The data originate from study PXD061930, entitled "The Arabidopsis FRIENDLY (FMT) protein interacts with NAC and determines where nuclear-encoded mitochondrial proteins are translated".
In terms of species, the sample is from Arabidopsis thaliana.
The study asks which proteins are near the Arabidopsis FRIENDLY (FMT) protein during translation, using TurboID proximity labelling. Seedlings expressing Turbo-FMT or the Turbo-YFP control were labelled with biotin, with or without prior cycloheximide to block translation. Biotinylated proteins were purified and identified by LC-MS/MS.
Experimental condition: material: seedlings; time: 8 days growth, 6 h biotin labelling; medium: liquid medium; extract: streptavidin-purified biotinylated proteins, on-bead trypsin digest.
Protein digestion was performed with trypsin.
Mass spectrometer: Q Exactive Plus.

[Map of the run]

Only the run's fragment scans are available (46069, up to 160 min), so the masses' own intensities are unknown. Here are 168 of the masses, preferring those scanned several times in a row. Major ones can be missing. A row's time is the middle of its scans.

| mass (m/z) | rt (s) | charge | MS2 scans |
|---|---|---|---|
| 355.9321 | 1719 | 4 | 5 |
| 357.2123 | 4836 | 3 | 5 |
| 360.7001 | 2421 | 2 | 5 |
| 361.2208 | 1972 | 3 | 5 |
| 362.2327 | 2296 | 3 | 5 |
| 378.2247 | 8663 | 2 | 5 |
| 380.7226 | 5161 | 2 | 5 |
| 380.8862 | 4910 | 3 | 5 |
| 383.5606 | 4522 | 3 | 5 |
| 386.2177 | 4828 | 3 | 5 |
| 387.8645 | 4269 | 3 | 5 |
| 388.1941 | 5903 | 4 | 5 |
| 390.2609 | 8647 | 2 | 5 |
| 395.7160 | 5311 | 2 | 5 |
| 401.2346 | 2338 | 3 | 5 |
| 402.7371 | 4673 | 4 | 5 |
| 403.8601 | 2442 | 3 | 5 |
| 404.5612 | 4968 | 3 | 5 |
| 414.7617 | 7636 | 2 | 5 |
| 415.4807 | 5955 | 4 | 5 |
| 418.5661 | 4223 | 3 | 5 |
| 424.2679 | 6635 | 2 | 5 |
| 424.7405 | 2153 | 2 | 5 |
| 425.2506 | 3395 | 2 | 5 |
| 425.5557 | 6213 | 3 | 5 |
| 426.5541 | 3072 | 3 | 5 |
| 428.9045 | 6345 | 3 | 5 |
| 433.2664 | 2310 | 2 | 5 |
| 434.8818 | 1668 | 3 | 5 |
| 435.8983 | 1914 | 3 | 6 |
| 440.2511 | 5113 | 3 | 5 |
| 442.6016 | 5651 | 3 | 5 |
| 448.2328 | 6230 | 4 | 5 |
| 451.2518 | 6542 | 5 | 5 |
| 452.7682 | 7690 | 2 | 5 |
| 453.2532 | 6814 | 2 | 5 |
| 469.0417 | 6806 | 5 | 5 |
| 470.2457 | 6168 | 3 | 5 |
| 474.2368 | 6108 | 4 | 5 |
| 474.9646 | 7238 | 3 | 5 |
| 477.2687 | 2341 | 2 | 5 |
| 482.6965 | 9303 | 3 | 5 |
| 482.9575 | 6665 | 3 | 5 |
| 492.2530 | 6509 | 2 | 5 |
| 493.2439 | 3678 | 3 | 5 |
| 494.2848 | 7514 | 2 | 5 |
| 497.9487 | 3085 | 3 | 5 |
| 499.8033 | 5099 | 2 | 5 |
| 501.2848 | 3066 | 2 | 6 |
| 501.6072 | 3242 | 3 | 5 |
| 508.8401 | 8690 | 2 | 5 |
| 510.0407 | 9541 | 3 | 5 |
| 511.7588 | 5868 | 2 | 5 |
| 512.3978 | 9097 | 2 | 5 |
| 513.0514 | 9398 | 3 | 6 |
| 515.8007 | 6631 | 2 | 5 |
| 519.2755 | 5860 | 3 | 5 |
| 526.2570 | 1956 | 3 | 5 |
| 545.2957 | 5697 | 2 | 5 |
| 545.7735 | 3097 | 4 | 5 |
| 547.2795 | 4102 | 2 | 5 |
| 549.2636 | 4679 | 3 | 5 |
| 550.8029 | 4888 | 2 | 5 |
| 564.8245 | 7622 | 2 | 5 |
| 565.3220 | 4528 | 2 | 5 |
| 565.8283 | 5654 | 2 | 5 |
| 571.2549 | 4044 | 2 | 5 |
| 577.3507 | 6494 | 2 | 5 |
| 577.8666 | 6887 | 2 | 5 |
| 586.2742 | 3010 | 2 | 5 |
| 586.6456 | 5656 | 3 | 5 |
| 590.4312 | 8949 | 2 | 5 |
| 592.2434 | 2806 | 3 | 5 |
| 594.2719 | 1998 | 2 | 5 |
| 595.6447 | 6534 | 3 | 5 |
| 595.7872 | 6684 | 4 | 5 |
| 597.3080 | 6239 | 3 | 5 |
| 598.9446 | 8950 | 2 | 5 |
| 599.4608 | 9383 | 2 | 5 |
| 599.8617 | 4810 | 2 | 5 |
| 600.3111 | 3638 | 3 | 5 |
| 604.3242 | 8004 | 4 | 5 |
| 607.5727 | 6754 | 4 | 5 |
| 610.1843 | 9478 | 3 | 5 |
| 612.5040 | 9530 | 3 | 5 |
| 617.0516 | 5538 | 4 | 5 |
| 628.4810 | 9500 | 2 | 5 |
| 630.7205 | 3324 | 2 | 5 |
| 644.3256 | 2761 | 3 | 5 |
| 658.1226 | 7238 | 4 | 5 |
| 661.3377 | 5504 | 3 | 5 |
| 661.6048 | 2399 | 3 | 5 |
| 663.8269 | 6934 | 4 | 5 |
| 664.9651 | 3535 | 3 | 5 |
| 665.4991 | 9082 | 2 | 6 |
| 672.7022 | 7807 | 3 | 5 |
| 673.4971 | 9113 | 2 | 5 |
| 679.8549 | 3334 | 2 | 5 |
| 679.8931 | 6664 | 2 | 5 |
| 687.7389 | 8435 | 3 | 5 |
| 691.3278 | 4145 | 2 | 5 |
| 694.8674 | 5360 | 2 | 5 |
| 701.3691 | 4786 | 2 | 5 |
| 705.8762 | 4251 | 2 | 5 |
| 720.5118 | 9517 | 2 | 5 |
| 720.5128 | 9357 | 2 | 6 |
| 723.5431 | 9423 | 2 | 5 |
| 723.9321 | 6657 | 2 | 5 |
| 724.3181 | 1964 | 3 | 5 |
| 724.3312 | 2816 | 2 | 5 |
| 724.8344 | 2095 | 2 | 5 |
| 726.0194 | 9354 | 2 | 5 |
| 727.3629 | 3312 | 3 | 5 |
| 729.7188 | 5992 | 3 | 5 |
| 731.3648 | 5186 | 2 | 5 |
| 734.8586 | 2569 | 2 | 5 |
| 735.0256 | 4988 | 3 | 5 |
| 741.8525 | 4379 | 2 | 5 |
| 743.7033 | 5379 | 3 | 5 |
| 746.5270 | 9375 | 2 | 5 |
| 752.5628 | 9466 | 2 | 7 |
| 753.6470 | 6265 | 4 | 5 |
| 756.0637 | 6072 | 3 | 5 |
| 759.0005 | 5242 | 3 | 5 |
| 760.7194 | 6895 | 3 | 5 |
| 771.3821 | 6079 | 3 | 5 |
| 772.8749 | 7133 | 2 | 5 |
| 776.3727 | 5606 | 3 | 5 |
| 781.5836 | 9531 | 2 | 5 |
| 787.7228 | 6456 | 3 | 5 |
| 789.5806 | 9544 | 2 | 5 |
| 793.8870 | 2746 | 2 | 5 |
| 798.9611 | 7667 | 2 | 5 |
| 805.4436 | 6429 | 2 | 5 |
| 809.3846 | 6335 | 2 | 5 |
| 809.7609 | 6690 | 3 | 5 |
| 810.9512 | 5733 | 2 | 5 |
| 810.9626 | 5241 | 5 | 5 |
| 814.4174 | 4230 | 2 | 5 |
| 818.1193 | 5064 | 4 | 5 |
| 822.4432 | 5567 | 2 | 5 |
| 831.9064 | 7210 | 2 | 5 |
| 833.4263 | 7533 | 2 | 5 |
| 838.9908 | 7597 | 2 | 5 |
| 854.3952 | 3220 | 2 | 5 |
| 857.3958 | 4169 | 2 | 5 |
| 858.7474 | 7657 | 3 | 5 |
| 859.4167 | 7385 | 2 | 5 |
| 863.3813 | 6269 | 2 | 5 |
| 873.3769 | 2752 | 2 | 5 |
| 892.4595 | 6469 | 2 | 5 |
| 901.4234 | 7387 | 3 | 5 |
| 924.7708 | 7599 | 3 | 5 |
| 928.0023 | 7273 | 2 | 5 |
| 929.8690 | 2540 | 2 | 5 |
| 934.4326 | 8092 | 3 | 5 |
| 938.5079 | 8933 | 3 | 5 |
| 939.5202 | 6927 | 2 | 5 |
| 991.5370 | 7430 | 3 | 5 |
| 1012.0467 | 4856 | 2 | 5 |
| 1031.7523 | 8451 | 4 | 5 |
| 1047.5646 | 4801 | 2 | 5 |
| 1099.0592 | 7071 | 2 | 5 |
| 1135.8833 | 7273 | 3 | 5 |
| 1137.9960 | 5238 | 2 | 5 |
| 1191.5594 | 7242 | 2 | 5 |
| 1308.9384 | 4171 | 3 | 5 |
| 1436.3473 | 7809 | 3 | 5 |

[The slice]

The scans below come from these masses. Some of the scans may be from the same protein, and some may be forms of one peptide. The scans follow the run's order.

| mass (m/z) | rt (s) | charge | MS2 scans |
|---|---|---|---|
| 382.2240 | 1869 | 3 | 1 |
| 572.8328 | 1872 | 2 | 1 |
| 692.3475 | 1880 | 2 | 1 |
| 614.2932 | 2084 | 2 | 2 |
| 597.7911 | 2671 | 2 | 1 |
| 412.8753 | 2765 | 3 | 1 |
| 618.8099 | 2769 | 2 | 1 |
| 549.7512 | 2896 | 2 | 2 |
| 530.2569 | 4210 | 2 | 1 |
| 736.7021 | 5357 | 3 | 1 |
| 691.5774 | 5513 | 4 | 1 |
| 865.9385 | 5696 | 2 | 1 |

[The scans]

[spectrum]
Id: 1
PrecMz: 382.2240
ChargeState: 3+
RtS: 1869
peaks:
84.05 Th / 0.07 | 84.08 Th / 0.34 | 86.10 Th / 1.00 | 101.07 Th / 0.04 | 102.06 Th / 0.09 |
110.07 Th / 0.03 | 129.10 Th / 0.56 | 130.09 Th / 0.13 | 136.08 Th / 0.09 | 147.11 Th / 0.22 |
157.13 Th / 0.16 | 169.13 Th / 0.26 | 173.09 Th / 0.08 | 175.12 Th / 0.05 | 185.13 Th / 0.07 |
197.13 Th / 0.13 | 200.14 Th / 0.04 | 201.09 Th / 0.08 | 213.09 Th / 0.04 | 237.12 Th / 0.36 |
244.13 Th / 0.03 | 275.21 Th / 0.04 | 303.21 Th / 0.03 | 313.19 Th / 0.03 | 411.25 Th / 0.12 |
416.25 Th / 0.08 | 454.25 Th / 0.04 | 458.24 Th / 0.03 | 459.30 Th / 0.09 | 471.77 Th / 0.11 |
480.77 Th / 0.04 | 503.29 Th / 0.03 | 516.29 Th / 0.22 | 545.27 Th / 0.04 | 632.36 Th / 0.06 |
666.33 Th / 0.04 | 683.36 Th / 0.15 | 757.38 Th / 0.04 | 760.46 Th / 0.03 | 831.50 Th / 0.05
Explained peaks: 147.11 = y1 | 275.21 = y2 | 632.36 = y5 | 760.46 = y6 | 831.50 = y7 | 416.25 = y7++ | 480.77 = y8++ | 516.29 = y9++ | 185.13 = b2 | 757.38 = b7 | 129.10 = y1-H2O | 130.09 = y1-NH3 | 471.77 = y8-H2O++ | 157.13 = a2 | 173.09 = internal AE-CO | 200.14 = internal AK | 201.09 = internal AE | 244.13 = internal KD | 84.05 = immonium E-H2O | 84.08 = immonium K-NH3 | 86.10 = immonium L/I | 102.06 = immonium E
Best match: LAEAKDELKK
Conf.: 99%
From: Uncharacterized protein T13M11.5 (T13M11.5, Q9SYA5)

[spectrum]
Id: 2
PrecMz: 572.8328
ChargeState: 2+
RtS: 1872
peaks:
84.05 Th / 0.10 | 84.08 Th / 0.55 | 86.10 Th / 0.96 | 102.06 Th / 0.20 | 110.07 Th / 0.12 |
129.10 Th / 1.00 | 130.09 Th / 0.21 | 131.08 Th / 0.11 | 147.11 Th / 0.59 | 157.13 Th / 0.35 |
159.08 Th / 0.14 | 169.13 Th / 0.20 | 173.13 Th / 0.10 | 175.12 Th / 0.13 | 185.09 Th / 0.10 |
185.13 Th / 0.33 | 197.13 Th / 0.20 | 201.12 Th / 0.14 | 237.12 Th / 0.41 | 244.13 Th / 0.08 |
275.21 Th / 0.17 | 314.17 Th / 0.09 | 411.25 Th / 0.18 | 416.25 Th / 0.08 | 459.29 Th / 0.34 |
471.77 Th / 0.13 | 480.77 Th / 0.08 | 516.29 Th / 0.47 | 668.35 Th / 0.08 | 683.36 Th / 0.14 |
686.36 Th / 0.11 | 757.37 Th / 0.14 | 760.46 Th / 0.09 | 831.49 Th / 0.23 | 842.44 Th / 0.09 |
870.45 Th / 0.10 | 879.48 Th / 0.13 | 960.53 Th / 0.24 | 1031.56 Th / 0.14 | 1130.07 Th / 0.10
Same neutral mass as scan 1, in a different charge state and at about the same time. Recurring here: that scan's b7, y1, y2, y6, y7, y7++, y8++ and y9++.
Explained peaks: 147.11 = y1 | 275.21 = y2 | 760.46 = y6 | 831.49 = y7 | 416.25 = y7++ | 960.53 = y8 | 480.77 = y8++ | 1031.56 = y9 | 516.29 = y9++ | 185.13 = b2 | 314.17 = b3 | 757.37 = b7 | 870.45 = b8 | 129.10 = y1-H2O | 130.09 = y1-NH3 | 471.77 = y8-H2O++ | 157.13 = a2 | 244.13 = internal KD | 84.05 = immonium E-H2O | 84.08 = immonium K-NH3 | 86.10 = immonium L/I | 102.06 = immonium E
Best match: LAEAKDELKK
Conf.: 99%
From: Uncharacterized protein T13M11.5 (T13M11.5, Q9SYA5)

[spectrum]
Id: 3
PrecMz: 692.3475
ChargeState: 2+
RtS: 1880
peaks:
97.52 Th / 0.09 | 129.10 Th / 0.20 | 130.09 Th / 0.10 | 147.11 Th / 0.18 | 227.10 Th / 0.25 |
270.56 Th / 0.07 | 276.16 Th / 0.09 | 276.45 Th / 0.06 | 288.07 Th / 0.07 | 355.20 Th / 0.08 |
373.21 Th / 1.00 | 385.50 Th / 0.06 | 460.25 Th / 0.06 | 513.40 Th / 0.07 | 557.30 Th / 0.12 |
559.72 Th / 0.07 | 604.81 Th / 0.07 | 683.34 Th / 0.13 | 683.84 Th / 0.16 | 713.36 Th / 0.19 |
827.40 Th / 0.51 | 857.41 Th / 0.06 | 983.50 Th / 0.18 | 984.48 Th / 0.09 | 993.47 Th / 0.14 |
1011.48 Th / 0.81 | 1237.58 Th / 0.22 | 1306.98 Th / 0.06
Explained peaks: 147.11 = y1 | 276.16 = y2 | 373.21 = y3 | 460.25 = y4 | 557.30 = y5 | 857.41 = y8 | 713.36 = b6 | 827.40 = b7 | 1011.48 = b9 | 1237.58 = b11 | 129.10 = y1-H2O | 130.09 = y1-NH3 | 355.20 = y3-H2O | 993.47 = b9-H2O | 983.50 = a9 | 683.34 = precursor-H2O++ | 683.84 = precursor-NH3++ | 227.10 = internal PE
Best match: RLQEGENPSPEK
Conf.: 99%
From: Uncharacterized protein T13M11.5 (T13M11.5, Q9SYA5)

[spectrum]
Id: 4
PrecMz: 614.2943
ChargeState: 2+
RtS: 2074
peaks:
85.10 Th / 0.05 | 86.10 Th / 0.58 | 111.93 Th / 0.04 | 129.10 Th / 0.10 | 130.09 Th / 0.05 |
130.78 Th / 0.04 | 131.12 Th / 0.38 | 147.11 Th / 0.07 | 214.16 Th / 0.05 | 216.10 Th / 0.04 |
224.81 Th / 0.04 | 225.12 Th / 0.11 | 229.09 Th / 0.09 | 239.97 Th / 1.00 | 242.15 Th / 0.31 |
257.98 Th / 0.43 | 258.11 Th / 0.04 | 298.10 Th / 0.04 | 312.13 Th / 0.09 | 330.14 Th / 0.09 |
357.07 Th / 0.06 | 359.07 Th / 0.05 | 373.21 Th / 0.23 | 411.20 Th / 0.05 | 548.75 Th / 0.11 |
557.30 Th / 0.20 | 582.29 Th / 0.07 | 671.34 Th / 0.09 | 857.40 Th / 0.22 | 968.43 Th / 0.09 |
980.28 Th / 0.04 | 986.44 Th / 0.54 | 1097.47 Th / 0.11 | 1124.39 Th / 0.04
Compared with scan 3, this peptide measures about 156.11 Da lighter. The peaks in common include scan 3's y1, y3, y5 and y8.
Explained peaks: 147.11 = y1 | 373.21 = y3 | 557.30 = y5 | 671.34 = y6 | 857.40 = y8 | 986.44 = y9 | 242.15 = b2 | 129.10 = y1-H2O | 130.09 = y1-NH3 | 968.43 = y9-H2O | 1097.47 = y10-NH3 | 548.75 = y10-H2O++ | 225.12 = b2-NH3 | 214.16 = a2 | 258.11 = internal QE | 86.10 = immonium L/I
Best match: LQEGENPSPEK
Conf.: 99%
From: Uncharacterized protein T13M11.5 (T13M11.5, Q9SYA5)

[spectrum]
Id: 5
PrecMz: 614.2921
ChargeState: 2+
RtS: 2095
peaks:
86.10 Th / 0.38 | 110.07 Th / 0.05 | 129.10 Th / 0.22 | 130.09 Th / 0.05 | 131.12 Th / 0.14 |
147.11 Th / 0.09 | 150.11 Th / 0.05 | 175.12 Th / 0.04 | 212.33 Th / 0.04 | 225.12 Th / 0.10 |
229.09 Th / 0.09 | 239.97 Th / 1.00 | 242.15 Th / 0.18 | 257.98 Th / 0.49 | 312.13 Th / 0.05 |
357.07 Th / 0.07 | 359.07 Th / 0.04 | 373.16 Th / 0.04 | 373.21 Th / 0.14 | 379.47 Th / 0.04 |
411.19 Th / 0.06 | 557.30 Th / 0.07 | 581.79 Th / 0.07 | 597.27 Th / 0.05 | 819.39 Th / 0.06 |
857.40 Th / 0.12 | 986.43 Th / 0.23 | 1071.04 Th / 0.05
Same precursor as scan 4 and at about the same time. Shared peaks include scan 4's b2, y1, y3, y5, y8 and y9.
Explained peaks: 147.11 = y1 | 373.21 = y3 | 557.30 = y5 | 857.40 = y8 | 986.43 = y9 | 242.15 = b2 | 129.10 = y1-H2O | 130.09 = y1-NH3 | 225.12 = b2-NH3 | 411.19 = b4-NH3 | 86.10 = immonium L/I
Best match: LQEGENPSPEK
Conf.: 90%
From: Uncharacterized protein T13M11.5 (T13M11.5, Q9SYA5)

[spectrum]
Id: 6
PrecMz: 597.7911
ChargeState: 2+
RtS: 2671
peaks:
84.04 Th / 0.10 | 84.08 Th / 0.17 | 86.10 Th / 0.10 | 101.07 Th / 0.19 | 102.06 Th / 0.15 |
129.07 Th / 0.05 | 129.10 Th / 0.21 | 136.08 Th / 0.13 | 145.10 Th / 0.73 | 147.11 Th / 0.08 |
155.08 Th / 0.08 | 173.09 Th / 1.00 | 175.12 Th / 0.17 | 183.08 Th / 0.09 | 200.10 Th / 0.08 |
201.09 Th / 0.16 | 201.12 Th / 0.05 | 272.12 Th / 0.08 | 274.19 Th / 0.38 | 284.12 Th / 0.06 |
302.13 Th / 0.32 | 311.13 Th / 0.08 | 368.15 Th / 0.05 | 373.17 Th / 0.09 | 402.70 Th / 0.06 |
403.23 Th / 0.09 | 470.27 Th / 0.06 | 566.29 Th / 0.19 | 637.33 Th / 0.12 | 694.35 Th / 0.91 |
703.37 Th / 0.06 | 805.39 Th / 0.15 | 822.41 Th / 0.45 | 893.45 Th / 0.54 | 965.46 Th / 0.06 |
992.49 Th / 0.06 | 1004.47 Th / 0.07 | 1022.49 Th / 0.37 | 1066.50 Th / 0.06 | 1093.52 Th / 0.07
Explained peaks: 175.12 = y1 | 274.19 = y2 | 403.23 = y3 | 566.29 = y4 | 637.33 = y5 | 694.35 = y6 | 822.41 = y7 | 893.45 = y8 | 1022.49 = y9 | 1093.52 = y10 | 173.09 = b2 | 302.13 = b3 | 373.17 = b4 | 805.39 = y7-NH3 | 402.70 = y7-H2O++ | 1004.47 = y9-H2O | 155.08 = b2-H2O | 284.12 = b3-H2O | 145.10 = a2 | 129.07 = internal GA | 183.08 = internal AE-H2O | 200.10 = internal AQ | 201.09 = internal AE | 272.12 = internal AEA | 84.04 = immonium E-H2O | 101.07 = immonium Q | 102.06 = immonium E | 136.08 = immonium Y
Best match: TAEAQGAYEVR
Conf.: 99%
From: Uncharacterized protein T13M11.5 (T13M11.5, Q9SYA5)

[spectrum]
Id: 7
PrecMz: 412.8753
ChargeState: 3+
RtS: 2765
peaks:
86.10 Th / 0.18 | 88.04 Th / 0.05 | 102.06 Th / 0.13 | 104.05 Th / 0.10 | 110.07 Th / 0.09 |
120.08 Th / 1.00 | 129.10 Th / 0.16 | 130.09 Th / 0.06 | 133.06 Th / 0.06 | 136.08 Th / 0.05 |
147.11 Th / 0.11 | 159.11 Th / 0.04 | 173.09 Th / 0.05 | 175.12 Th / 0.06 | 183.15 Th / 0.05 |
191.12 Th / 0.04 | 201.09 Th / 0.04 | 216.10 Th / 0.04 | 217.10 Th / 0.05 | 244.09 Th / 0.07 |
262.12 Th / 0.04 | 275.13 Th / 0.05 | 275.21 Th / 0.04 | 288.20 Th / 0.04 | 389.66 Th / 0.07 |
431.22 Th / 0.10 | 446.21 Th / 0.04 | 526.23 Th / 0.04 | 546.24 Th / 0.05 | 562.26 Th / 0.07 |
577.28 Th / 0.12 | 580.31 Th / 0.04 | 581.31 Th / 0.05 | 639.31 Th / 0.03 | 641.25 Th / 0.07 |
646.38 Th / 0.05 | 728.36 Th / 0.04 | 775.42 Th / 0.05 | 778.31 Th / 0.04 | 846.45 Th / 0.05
Explained peaks: 147.11 = y1 | 275.21 = y2 | 646.38 = y5 | 775.42 = y6 | 846.45 = y7 | 262.12 = b2 | 129.10 = y1-H2O | 130.09 = y1-NH3 | 173.09 = internal EA-CO | 201.09 = internal EA | 216.10 = internal NE-CO | 244.09 = internal NE | 86.10 = immonium L/I | 102.06 = immonium E | 120.08 = immonium F
Best match: FNEAEEELKK
Conf.: 99%
From: Uncharacterized protein T13M11.5 (T13M11.5, Q9SYA5)

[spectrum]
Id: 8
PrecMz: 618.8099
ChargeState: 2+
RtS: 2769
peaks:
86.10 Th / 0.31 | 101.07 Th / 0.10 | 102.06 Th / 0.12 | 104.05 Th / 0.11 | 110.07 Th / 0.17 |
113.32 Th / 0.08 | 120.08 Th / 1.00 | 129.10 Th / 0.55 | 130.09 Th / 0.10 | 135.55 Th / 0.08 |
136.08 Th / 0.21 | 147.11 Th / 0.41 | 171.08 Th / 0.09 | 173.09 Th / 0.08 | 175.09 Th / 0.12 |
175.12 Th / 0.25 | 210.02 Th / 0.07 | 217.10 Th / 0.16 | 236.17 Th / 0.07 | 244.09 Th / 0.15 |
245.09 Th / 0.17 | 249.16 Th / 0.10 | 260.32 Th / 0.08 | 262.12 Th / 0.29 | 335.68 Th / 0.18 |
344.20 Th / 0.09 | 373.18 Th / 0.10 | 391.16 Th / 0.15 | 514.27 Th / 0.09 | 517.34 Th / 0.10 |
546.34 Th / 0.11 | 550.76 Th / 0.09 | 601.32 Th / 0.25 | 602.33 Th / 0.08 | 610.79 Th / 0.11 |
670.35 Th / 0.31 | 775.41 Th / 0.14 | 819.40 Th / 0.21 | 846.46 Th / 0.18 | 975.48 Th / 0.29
The same neutral mass as scan 7, at another charge and at about the same time. The peaks in common include scan 7's b2, y1, y6 and y7.
Explained peaks: 147.11 = y1 | 517.34 = y4 | 775.41 = y6 | 846.46 = y7 | 975.48 = y8 | 262.12 = b2 | 391.16 = b3 | 129.10 = y1-H2O | 130.09 = y1-NH3 | 245.09 = b2-NH3 | 244.09 = internal NE | 86.10 = immonium L/I | 102.06 = immonium E | 120.08 = immonium F
Best match: FNEAEEELKK
Conf.: 99%
From: Uncharacterized protein T13M11.5 (T13M11.5, Q9SYA5)

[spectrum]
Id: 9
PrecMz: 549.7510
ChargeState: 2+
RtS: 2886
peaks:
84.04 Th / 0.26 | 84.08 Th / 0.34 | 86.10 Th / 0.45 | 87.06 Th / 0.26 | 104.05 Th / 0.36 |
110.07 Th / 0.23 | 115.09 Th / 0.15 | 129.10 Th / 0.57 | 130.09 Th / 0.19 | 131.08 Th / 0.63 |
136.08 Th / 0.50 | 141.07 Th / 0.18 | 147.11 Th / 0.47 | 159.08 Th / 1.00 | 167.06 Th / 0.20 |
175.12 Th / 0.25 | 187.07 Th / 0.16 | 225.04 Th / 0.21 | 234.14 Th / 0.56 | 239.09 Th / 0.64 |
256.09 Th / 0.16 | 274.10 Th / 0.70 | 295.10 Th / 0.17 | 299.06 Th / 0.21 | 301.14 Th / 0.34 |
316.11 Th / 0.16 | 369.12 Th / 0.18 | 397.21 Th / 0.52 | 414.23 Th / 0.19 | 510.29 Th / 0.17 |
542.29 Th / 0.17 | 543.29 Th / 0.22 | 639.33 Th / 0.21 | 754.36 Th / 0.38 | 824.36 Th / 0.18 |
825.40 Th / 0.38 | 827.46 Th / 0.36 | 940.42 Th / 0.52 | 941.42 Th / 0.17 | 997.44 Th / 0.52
Explained peaks: 147.11 = y1 | 234.14 = y2 | 397.21 = y3 | 510.29 = y4 | 639.33 = y5 | 754.36 = y6 | 825.40 = y7 | 940.42 = y8 | 997.44 = y9 | 159.08 = b2 | 274.10 = b3 | 129.10 = y1-H2O | 130.09 = y1-NH3 | 141.07 = b2-H2O | 256.09 = b3-H2O | 131.08 = a2 | 187.07 = internal DA | 316.11 = internal ADE | 84.04 = immonium E-H2O | 84.08 = immonium K-NH3 | 86.10 = immonium L/I | 136.08 = immonium Y
Best match: TGDADELYSK
Conf.: 99%
From: Uncharacterized protein T13M11.5 (T13M11.5, Q9SYA5)

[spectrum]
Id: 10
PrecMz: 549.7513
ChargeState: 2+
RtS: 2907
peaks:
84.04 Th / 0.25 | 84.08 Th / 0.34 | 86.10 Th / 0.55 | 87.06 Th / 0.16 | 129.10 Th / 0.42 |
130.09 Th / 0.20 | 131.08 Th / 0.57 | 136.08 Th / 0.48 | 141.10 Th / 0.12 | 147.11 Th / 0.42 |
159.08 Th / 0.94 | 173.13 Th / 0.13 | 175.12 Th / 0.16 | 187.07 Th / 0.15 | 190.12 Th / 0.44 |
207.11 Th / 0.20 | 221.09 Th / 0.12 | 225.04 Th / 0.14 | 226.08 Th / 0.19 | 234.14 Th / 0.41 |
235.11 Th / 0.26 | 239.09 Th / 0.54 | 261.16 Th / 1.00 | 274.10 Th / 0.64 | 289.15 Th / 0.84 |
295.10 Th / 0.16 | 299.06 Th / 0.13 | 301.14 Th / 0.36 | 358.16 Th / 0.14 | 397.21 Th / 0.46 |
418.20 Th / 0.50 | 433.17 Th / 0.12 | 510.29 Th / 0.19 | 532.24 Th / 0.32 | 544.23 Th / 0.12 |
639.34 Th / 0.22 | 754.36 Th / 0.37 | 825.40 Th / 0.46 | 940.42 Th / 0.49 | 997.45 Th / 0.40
Same precursor as scan 9 and at about the same time. The peaks in common include that scan's y2, y3, y4, y5, y6, y7, y8 and y9.
Explained peaks: 147.11 = y1 | 234.14 = y2 | 397.21 = y3 | 510.29 = y4 | 639.34 = y5 | 754.36 = y6 | 825.40 = y7 | 940.42 = y8 | 997.45 = y9 | 159.08 = b2 | 274.10 = b3 | 129.10 = y1-H2O | 130.09 = y1-NH3 | 131.08 = a2 | 187.07 = internal DA | 358.16 = internal DEL | 84.04 = immonium E-H2O | 84.08 = immonium K-NH3 | 86.10 = immonium L/I | 136.08 = immonium Y
Best match: TGDADELYSK
Conf.: 99%
From: Uncharacterized protein T13M11.5 (T13M11.5, Q9SYA5)

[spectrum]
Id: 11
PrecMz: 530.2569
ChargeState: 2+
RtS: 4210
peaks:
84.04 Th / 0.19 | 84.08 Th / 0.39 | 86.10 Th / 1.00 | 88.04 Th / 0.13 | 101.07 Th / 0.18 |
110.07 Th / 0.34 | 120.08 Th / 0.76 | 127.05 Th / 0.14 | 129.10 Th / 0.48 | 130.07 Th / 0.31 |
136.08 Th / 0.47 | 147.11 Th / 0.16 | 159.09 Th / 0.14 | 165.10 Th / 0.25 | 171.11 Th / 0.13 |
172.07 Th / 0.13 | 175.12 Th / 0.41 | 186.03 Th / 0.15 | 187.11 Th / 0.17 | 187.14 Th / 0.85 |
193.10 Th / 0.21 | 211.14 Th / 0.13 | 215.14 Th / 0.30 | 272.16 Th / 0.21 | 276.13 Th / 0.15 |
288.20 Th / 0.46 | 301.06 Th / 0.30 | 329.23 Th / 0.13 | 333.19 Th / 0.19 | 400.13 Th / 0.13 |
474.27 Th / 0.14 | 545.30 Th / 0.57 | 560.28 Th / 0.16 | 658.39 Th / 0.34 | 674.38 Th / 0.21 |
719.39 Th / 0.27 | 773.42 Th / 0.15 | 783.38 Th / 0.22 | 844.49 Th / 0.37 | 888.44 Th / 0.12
Explained peaks: 175.12 = y1 | 288.20 = y2 | 474.27 = y4 | 545.30 = y5 | 658.39 = y6 | 773.42 = y7 | 888.44 = y8 | 172.07 = b2 | 86.10 = immonium L/I | 88.04 = immonium D
Best match: GNDDLAADLR
Conf.: 99%
From: Uncharacterized protein T13M11.5 (T13M11.5, Q9SYA5)

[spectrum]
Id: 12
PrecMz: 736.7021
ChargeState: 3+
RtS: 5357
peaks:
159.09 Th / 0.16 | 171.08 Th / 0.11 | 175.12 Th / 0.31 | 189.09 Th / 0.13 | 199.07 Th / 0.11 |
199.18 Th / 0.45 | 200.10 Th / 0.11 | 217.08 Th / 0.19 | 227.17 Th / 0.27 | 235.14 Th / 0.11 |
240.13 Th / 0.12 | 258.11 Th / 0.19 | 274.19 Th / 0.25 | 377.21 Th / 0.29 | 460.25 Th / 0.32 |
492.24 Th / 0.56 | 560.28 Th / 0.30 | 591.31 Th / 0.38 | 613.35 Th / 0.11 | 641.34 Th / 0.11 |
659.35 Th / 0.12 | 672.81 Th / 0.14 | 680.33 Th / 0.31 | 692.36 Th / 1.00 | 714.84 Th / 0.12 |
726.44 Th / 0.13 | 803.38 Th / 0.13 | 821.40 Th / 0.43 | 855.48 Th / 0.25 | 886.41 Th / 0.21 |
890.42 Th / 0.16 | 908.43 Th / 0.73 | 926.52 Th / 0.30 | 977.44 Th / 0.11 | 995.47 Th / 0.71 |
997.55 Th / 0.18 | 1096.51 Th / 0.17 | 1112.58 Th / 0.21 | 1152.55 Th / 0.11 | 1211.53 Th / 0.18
Explained peaks: 175.12 = y1 | 377.21 = y3 | 492.24 = y4 | 591.31 = y5 | 692.36 = y6 | 821.40 = y7 | 908.43 = y8 | 995.47 = y9 | 1096.51 = y10 | 1211.53 = y11 | 227.17 = b2 | 613.35 = b5 | 726.44 = b6 | 855.48 = b7 | 926.52 = b8 | 997.55 = b9 | 1112.58 = b10 | 803.38 = y7-H2O | 890.42 = y8-H2O | 199.18 = a2 | 171.08 = internal TS-H2O | 189.09 = internal TS | 199.07 = internal DT-H2O | 217.08 = internal DT | 258.11 = internal AAD
Best match: LLEKELEAADTSSETVDTTR
Conf.: 99%
From: Uncharacterized protein T13M11.5 (T13M11.5, Q9SYA5)

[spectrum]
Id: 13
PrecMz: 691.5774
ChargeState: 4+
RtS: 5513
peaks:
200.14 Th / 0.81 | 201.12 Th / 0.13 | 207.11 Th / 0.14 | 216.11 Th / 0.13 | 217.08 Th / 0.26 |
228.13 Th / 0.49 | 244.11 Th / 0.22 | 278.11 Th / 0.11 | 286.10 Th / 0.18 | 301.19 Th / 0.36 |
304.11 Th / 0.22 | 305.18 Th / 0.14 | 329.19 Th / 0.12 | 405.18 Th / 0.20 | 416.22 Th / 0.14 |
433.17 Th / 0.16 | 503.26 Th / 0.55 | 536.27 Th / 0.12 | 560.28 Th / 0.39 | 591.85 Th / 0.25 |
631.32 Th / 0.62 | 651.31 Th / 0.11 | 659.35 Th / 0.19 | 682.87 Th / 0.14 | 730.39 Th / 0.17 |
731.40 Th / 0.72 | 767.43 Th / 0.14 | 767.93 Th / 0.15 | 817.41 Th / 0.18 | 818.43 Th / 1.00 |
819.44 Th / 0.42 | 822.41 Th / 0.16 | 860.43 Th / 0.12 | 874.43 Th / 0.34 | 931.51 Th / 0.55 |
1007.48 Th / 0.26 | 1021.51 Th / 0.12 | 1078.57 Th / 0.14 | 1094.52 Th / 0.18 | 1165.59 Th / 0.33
Explained peaks: 329.19 = y3 | 416.22 = y4 | 503.26 = y5 | 631.32 = y6 | 730.39 = y7 | 817.41 = y8 | 874.43 = y9 | 1021.51 = y10 | 228.13 = b2 | 200.14 = a2
Best match: NLGWEDEEPKKEEASFGSVQSSGPR
Conf.: 90%
From: Uncharacterized protein T13M11.5 (T13M11.5, Q9SYA5)

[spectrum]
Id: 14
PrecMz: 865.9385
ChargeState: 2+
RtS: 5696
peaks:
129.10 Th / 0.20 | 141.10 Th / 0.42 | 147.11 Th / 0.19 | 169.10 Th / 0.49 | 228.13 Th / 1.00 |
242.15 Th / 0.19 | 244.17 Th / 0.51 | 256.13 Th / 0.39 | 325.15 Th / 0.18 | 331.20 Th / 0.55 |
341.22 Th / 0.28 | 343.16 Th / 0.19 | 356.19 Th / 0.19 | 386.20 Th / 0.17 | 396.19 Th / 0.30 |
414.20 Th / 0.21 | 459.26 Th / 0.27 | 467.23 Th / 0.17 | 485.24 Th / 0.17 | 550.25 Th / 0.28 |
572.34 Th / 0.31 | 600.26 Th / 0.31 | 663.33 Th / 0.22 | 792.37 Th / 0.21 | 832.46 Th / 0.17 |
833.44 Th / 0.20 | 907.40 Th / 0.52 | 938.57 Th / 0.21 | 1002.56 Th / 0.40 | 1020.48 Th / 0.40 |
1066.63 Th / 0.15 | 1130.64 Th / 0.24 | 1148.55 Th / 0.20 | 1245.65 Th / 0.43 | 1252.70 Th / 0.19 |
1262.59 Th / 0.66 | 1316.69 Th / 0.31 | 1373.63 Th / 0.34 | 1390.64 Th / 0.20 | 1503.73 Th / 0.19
Explained peaks: 147.11 = y1 | 550.25 = y5 | 663.33 = y6 | 792.37 = y7 | 907.40 = y8 | 1020.48 = y9 | 1148.55 = y10 | 1262.59 = y11 | 1390.64 = y12 | 1503.73 = y13 | 228.13 = b3 | 341.22 = b4 | 129.10 = y1-H2O | 1373.63 = y12-NH3 | 356.19 = internal LQN
Best match: GAVLQNQLDELDNSSK
Conf.: 90%
From: Uncharacterized protein T13M11.5 (T13M11.5, Q9SYA5)
Probably mixed in: PASSAADQGLM[Oxidation]ILQSPK, 2+, precursor 865.44. Ions: 169.10 = b2 | 244.17 = y2 | 256.13 = b3 | 331.20 = y3 | 343.16 = b4 | 414.20 = b5 | 459.26 = y4 | 485.24 = b6 | 572.34 = y5 | 600.26 = b7 | 832.46 = y7 | 1002.56 = y9 | 1245.65 = y11 | 1316.69 = y12

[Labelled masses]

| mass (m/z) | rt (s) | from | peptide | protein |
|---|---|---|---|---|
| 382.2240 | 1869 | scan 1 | LAEAKDELKK | T13M11.5 |
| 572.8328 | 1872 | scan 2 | LAEAKDELKK | T13M11.5 |
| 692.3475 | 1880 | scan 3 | RLQEGENPSPEK | T13M11.5 |
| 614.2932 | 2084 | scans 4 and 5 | LQEGENPSPEK | T13M11.5 |
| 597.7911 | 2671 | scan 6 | TAEAQGAYEVR | T13M11.5 |
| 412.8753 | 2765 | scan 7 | FNEAEEELKK | T13M11.5 |
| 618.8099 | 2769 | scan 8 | FNEAEEELKK | T13M11.5 |
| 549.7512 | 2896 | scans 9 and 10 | TGDADELYSK | T13M11.5 |
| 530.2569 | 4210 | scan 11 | GNDDLAADLR | T13M11.5 |
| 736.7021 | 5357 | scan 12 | LLEKELEAADTSSETVDTTR | T13M11.5 |
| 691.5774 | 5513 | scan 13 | NLGWEDEEPKKEEASFGSVQSSGPR | T13M11.5 |
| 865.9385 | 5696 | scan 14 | GAVLQNQLDELDNSSK | T13M11.5 |

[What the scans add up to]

- Scans 1, 2, 3, 4, 5, 6, 7, 8, 9, 10, 11, 12, 13 and 14: 10 peptides of Uncharacterized protein T13M11.5 (T13M11.5, Q9SYA5). These scans cover residues 254-263, 324-333, 475-494, 531-556, 629-639, 739-763, 792-801 and 987-998 of its 1188 residues.